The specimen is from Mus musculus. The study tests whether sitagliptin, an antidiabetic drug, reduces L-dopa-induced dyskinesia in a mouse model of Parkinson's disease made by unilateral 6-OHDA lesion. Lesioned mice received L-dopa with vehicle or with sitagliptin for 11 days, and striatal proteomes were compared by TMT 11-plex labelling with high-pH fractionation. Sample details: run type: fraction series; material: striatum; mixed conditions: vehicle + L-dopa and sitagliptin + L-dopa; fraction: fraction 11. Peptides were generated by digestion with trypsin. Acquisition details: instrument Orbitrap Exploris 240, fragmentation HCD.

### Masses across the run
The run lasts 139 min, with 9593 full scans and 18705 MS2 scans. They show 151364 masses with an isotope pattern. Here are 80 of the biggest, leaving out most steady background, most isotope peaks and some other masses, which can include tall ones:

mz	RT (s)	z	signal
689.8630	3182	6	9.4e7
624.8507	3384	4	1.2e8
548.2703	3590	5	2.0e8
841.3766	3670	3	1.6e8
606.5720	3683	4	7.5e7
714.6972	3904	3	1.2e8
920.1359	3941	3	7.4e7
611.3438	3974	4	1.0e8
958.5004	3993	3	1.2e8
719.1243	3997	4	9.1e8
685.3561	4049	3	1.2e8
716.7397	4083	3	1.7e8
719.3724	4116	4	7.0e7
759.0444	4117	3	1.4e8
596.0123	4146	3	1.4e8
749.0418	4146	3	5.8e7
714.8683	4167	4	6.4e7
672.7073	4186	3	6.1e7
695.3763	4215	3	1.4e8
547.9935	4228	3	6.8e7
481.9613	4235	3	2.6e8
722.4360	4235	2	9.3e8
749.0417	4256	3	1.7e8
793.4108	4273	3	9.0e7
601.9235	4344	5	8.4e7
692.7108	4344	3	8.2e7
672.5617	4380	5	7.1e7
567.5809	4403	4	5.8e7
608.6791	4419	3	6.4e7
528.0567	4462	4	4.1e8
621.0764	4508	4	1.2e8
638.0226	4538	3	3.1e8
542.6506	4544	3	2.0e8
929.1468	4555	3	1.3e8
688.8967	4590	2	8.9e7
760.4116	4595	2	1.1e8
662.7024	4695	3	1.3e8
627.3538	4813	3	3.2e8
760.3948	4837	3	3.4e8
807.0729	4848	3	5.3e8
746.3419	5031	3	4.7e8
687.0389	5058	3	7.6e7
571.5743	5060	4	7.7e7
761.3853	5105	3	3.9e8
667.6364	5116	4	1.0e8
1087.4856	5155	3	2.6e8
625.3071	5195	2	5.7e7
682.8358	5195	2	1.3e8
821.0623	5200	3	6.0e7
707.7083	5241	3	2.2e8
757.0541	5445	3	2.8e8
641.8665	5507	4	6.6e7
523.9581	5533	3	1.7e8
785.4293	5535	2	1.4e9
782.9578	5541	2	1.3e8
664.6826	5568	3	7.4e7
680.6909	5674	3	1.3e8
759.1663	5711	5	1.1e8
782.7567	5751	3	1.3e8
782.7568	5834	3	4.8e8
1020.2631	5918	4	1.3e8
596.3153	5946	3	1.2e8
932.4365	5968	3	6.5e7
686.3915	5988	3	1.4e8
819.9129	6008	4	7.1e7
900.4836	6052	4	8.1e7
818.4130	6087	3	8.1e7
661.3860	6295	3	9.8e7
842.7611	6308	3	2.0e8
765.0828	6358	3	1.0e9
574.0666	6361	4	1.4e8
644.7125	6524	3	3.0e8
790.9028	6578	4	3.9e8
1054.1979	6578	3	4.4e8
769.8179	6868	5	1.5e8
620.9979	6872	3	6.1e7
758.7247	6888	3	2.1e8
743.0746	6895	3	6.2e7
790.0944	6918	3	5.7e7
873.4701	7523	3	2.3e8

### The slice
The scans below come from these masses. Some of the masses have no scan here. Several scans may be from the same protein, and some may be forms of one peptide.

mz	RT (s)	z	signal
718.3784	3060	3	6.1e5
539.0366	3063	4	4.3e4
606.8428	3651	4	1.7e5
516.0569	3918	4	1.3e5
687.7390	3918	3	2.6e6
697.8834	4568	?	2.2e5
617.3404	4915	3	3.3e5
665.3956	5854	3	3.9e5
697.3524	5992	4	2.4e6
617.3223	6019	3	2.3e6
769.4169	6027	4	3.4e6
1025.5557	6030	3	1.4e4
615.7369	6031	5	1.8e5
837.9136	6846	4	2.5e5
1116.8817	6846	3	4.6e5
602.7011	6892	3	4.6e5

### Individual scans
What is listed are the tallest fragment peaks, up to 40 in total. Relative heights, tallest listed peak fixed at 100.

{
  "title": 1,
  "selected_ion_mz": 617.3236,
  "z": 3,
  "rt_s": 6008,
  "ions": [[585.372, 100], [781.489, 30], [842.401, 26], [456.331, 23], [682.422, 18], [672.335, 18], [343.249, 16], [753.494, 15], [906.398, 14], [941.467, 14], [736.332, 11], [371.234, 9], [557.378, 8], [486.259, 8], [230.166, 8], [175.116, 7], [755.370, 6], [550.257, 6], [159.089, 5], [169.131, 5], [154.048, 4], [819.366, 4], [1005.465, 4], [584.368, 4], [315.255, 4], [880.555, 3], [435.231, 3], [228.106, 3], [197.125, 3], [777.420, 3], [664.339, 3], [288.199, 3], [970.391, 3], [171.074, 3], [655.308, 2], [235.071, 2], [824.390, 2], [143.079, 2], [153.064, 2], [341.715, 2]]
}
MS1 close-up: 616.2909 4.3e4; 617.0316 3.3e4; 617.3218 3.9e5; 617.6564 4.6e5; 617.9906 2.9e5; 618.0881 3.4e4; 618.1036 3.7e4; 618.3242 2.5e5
Best candidate: (tmt)-LLEPVVSM(ox)WDM(ox)LR 0.99
Fragment annotation: 159.089 imm. W | 169.131 internal PV-CO | 175.116 y1 | 197.125 internal PV | 230.166 tag ion | 235.071 internal SM(ox) | 288.199 y2 | 315.255 a1 | 343.249 b1 | 371.234 y3-CH4SO | 435.231 y3 | 456.331 b2 | 486.259 y4-CH4SO | 550.257 y4 | 557.378 a3 | 585.372 b3 | 672.335 y5-CH4SO | 682.422 b4 | 736.332 y5 | 753.494 a5 | 781.489 b5 | 819.366 y6-CH4SO | 880.555 b6 | 906.398 y7-CH4SO | 970.391 y7 | 1005.465 y8-CH4SO

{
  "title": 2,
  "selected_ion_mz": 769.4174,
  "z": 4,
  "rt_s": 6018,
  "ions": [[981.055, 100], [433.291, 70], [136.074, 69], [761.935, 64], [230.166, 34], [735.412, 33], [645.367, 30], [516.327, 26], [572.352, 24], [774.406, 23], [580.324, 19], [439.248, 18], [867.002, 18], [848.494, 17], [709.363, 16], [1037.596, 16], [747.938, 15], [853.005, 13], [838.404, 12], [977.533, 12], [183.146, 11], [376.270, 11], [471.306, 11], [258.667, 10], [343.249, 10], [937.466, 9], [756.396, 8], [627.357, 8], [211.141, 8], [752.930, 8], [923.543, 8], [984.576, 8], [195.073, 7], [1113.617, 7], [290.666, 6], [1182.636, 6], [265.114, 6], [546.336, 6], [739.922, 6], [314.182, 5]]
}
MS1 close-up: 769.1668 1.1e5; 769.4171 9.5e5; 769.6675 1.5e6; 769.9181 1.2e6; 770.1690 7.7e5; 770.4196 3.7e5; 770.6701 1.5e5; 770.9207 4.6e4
Best candidate: (tmt)-IQTYLESTK(tmt)PIIDLYEEM(ox)GK(tmt) 0.99
Fragment annotation: 136.074 imm. Y | 183.146 internal PI-CO | 211.141 internal PI | 230.166 tag ion | 258.667 y3-CH4SO++ | 265.114 internal TY | 290.666 y3++ | 343.249 b1 | 376.270 y1 | 433.291 y2 | 439.248 internal PIID | 471.306 b2 | 516.327 y3-CH4SO | 546.336 internal STK(tmt) | 572.352 b3 | 580.324 y3 | 645.367 y4-CH4SO | 709.363 y4 | 735.412 b4 | 752.930 b9-H2O++ | 761.935 b9++ | 774.406 y5-CH4SO | 838.404 y5 | 848.494 b5 | 867.002 b11++ | 923.543 b12++ | 937.466 y6-CH4SO | 977.533 b6 | 981.055 b13++ | 1037.596 b14++

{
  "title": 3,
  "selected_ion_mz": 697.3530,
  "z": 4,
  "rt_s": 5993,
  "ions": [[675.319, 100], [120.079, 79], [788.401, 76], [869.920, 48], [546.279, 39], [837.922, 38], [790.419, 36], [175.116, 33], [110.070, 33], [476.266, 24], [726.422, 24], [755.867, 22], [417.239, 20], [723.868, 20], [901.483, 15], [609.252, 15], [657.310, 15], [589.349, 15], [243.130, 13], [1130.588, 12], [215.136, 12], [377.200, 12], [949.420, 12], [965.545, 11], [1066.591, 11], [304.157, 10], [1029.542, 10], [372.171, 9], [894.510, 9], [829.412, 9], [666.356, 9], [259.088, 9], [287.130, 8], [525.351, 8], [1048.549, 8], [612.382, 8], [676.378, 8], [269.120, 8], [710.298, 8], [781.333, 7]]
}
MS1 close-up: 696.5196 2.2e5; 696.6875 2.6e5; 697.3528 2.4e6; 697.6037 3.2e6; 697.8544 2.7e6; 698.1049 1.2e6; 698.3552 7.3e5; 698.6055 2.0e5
Best candidate: (tmt)-M(ox)VISNPAATHQDIDFLIEEIER 0.99
Fragment annotation: 110.070 imm. H | 120.079 imm. F | 175.116 y1 | 215.136 internal IE-CO | 243.130 internal IE | 259.088 internal EE | 287.130 y2-NH3 | 304.157 y2 | 372.171 internal IEE | 377.200 b1 | 417.239 y3 | 476.266 b2 | 525.351 b3-CH4SO | 546.279 y4 | 589.349 b3 | 612.382 b4-CH4SO | 657.310 y5-H2O | 675.319 y5 | 676.378 b4 | 726.422 b5-CH4SO | 755.867 b12++ | 788.401 y6 | 790.419 b5 | 869.920 b14++ | 894.510 b7-CH4SO | 901.483 y7 | 965.545 b8-CH4SO | 1029.542 b8 | 1048.549 y8 | 1066.591 b9-CH4SO | 1130.588 b9

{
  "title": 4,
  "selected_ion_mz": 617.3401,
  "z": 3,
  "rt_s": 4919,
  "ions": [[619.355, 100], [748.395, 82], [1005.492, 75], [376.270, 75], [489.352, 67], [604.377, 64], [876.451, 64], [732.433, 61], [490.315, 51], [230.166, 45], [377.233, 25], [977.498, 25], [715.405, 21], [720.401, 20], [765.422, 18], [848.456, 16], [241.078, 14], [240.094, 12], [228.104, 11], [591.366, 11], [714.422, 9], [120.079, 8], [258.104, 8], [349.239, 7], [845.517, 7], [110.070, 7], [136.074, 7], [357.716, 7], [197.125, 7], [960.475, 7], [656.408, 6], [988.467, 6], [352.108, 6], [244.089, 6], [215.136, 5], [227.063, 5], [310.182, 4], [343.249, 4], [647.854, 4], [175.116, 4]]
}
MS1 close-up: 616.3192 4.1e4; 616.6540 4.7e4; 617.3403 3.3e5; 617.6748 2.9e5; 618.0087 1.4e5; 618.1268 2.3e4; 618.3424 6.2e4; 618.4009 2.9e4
Best candidate: (tmt)-FLEEQEIQDLK(tmt) 0.99
Fragment annotation: 120.079 imm. F | 230.166 tag ion | 240.094 internal EQ-H2O | 244.089 internal QD | 258.104 internal EQ | 349.239 a1 | 357.716 y4-H2O++ | 376.270 y1 | 377.233 b1 | 489.352 y2 | 490.315 b2 | 591.366 a3 | 604.377 y3 | 619.355 b3 | 714.422 y4-H2O | 715.405 y4-NH3 | 720.401 a4 | 732.433 y4 | 748.395 b4 | 845.517 y5 | 848.456 a5 | 876.451 b5 | 977.498 a6 | 988.467 b6-NH3 | 1005.492 b6

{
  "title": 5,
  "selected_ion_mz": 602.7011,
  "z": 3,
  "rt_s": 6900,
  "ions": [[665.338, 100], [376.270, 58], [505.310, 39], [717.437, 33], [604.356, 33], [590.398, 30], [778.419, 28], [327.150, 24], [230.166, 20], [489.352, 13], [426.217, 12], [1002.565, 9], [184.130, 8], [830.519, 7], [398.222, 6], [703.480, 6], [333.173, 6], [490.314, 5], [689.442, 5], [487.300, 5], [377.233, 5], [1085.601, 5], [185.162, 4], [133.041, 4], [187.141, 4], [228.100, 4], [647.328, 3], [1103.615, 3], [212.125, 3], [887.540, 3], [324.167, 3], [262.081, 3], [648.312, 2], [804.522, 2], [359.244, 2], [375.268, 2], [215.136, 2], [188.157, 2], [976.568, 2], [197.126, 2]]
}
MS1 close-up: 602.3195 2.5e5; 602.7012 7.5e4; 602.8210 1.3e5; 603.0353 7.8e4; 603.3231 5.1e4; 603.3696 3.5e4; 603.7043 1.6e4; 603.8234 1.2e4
Best candidate: (tmt)-FLNLLGDTITLK(tmt) 0.99
Fragment annotation: 187.141 internal TI-CO | 197.126 internal TI-H2O | 215.136 internal TI | 230.166 tag ion | 359.244 y1-NH3 | 376.270 y1 | 377.233 b1 | 489.352 y2 | 490.314 b2 | 590.398 y3 | 604.356 b3 | 689.442 a4 | 703.480 y4 | 717.437 b4 | 804.522 y5 | 830.519 b5 | 887.540 b6 | 976.568 y7 | 1002.565 b7 | 1085.601 b8-H2O | 1103.615 b8

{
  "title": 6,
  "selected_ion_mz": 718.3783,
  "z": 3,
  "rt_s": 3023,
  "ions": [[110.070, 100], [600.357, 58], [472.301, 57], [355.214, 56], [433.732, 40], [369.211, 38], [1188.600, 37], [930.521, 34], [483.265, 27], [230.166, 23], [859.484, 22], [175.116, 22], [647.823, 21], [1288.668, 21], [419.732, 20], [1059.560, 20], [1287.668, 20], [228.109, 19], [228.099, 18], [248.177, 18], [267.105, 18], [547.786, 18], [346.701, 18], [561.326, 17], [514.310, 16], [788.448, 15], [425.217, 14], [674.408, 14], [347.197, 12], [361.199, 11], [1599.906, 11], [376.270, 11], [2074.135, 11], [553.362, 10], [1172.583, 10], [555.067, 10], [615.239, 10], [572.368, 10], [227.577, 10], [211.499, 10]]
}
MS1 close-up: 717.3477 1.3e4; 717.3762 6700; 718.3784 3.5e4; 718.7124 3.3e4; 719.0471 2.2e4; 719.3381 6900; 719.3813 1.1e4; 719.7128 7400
Best candidate: NK(tmt)QHEVEEAANILTATR 0.99
Fragment annotation: 110.070 imm. H | 175.116 y1 | 230.166 tag ion | 267.105 internal HE | 347.197 y3 | 369.211 b4++ | 425.217 b5-NH3++ | 433.732 b5++ | 472.301 b2 | 483.265 b6++ | 547.786 b7++ | 561.326 y5 | 572.368 a3 | 600.357 b3 | 647.823 b9++ | 674.408 y6 | 788.448 y7 | 859.484 y8 | 930.521 y9 | 1059.560 y10 | 1188.600 y11 | 1287.668 y12 | 1288.668 y12 isotope

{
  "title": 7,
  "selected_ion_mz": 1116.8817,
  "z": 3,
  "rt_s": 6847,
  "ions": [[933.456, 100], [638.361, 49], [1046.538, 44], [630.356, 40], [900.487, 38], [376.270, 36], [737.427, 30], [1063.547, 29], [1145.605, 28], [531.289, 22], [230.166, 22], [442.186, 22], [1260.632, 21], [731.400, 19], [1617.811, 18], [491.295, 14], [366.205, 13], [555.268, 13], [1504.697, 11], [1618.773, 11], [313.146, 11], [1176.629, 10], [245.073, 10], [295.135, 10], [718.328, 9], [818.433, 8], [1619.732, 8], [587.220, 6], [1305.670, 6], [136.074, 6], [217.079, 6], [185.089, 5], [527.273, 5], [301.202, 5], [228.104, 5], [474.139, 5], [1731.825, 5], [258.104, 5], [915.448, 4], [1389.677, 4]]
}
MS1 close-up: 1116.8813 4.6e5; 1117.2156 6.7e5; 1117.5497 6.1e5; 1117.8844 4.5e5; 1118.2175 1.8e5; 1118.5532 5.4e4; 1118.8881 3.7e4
Best candidate: (tmt)-ATEVTSDLVDEDNLPSQELYYVFDK(tmt) 0.99
Fragment annotation: 136.074 imm. Y | 185.089 internal PS | 217.079 internal DE-CO | 230.166 tag ion | 245.073 internal DE | 258.104 internal QE | 295.135 internal PSQ-H2O | 301.202 b1 | 313.146 internal PSQ | 376.270 y1 | 442.186 internal PSQE | 474.139 internal DEDN | 491.295 y2 | 531.289 b3 | 555.268 internal PSQEL | 630.356 b4 | 638.361 y3 | 718.328 internal PSQELY | 731.400 b5 | 737.427 y4 | 818.433 b6 | 900.487 y5 | 915.448 b7-H2O | 933.456 b7 | 1046.538 b8 | 1063.547 y6 | 1145.605 b9 | 1176.629 y7 | 1260.632 b10 | 1305.670 y8 | 1389.677 b11 | 1504.697 b12 | 1617.811 y11 | 1731.825 b14

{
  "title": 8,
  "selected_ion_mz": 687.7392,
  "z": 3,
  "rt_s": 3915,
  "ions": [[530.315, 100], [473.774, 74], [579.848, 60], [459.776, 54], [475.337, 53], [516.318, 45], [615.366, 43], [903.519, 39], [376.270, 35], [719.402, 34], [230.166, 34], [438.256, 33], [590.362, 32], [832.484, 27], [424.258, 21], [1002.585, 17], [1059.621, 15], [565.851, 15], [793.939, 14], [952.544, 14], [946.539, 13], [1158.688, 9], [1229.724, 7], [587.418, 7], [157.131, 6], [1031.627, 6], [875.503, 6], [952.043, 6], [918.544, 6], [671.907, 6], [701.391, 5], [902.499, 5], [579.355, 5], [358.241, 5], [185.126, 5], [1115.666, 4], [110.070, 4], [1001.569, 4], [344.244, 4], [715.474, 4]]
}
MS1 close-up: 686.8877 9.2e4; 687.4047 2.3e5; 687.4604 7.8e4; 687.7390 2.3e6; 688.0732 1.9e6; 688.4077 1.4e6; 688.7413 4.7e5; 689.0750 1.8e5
Best candidate: (tmt)-K(tmt)QC(cam)ALVALEDVK(tmt) 0.99
Fragment annotation: 157.131 internal AL-CO | 185.126 internal AL | 230.166 tag ion | 358.241 b2++ | 376.270 y1 | 438.256 b3++ | 473.774 b4++ | 475.337 y2 | 530.315 b5++ | 579.848 b6++ | 587.418 b1 | 590.362 y3 | 615.366 b7++ | 671.907 b8++ | 701.391 y4-H2O | 715.474 b2 | 719.402 y4 | 793.939 b10++ | 832.484 y5 | 875.503 b3 | 903.519 y6 | 918.544 a4 | 946.539 b4 | 1002.585 y7 | 1031.627 a5 | 1059.621 b5 | 1115.666 y8 | 1158.688 b6 | 1229.724 b7

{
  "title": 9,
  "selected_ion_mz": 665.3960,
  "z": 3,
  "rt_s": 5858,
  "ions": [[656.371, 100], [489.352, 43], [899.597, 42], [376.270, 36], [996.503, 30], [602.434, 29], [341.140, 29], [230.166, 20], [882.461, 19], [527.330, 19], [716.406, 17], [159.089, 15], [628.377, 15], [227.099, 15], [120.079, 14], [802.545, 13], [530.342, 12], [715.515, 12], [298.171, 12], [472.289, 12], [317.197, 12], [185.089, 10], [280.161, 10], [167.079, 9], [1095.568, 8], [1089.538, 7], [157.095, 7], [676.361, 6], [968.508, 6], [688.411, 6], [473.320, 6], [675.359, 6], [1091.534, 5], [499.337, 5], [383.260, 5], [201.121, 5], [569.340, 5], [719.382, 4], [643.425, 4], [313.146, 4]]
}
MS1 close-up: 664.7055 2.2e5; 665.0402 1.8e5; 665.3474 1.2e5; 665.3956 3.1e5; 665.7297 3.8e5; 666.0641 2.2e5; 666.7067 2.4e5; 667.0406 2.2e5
Best candidate: (tmt)-SPLEPENVPSLLLK(tmt) 0.99
Fragment annotation: 157.095 internal PS-CO | 167.079 internal PS-H2O | 185.089 internal PS | 201.121 internal SL | 227.099 internal EP | 230.166 tag ion | 280.161 internal PSL-H2O | 298.171 internal PSL | 317.197 b1 | 341.140 internal PEN | 376.270 y1 | 489.352 y2 | 499.337 a3 | 527.330 b3 | 602.434 y3 | 628.377 a4 | 656.371 b4 | 715.515 y4 | 802.545 y5 | 882.461 b6 | 899.597 y6 | 968.508 a7 | 996.503 b7 | 1095.568 b8

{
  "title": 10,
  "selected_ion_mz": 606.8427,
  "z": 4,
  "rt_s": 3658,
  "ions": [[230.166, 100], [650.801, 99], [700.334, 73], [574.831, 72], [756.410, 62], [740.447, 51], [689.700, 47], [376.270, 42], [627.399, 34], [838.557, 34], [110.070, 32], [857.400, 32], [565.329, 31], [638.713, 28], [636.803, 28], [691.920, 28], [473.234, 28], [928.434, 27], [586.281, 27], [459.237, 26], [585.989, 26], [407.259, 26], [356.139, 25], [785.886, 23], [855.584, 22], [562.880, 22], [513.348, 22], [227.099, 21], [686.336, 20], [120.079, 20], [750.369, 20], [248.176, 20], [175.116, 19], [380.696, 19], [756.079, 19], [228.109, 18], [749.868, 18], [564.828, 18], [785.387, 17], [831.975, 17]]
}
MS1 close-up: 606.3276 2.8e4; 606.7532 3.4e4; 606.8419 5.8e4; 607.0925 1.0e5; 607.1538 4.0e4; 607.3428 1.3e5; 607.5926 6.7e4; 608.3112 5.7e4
Best candidate: (tmt)-VC(cam)RDGGAPEEVVAPLLRK(tmt) 0.99
Fragment annotation: 227.099 internal PE | 230.166 tag ion | 356.139 internal PEE | 376.270 y1 | 380.696 b4++ | 473.234 b7++ | 513.348 y7++ | 562.880 y8++ | 586.281 b9++ | 627.399 y9++ | 650.801 b10++ | 691.920 y10++ | 700.334 b11++ | 740.447 y11++ | 749.868 b12++ | 750.369 b12++ isotope | 785.387 b13++ | 785.886 b13++ isotope | 838.557 y5-NH3 | 855.584 y5 | 857.400 b6-NH3 | 928.434 b7-NH3

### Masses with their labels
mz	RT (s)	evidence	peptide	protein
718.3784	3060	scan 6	NK(tmt)QHEVEEAANILTATR	Acap2
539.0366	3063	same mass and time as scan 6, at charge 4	NK(tmt)QHEVEEAANILTATR	Acap2
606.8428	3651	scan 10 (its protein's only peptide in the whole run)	(tmt)-VC(cam)RDGGAPEEVVAPLLRK(tmt)	Tpgs1 (rests on one peptide)
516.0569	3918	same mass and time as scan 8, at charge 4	(tmt)-K(tmt)QC(cam)ALVALEDVK(tmt)	Pfkfb2
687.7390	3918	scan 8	(tmt)-K(tmt)QC(cam)ALVALEDVK(tmt)	Pfkfb2
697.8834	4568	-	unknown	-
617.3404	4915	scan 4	(tmt)-FLEEQEIQDLK(tmt)	Pfkfb2
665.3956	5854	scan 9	(tmt)-SPLEPENVPSLLLK(tmt)	Tut4
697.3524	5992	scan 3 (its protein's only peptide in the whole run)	(tmt)-M(ox)VISNPAATHQDIDFLIEEIER	Gad2 (rests on one peptide)
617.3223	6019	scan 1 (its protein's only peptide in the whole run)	(tmt)-LLEPVVSM(ox)WDM(ox)LR	Vps4b (rests on one peptide)
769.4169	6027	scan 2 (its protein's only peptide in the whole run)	(tmt)-IQTYLESTK(tmt)PIIDLYEEM(ox)GK(tmt)	Cmpk1 (rests on one peptide)
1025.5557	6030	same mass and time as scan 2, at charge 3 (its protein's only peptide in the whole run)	(tmt)-IQTYLESTK(tmt)PIIDLYEEM(ox)GK(tmt)	Cmpk1 (rests on one peptide)
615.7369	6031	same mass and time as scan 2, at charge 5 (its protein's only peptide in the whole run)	(tmt)-IQTYLESTK(tmt)PIIDLYEEM(ox)GK(tmt)	Cmpk1 (rests on one peptide)
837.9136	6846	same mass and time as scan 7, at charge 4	(tmt)-ATEVTSDLVDEDNLPSQELYYVFDK(tmt)	Tut4
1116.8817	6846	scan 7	(tmt)-ATEVTSDLVDEDNLPSQELYYVFDK(tmt)	Tut4
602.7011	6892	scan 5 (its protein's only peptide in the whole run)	(tmt)-FLNLLGDTITLK(tmt)	Garnl3 (rests on one peptide)

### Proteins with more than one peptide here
- Scans 4 and 8: 2 peptides of 6-phosphofructo-2-kinase/fructose-2,6-bisphosphatase 2 (Pfkfb2, P70265). These scans cover residues 106-117 and 291-301 of its 519 residues.
- Scans 7 and 9: 2 peptides of Terminal uridylyltransferase 4 (Tut4, B2RX14). These scans cover residues 176-189 and 895-919 of its 1644 residues.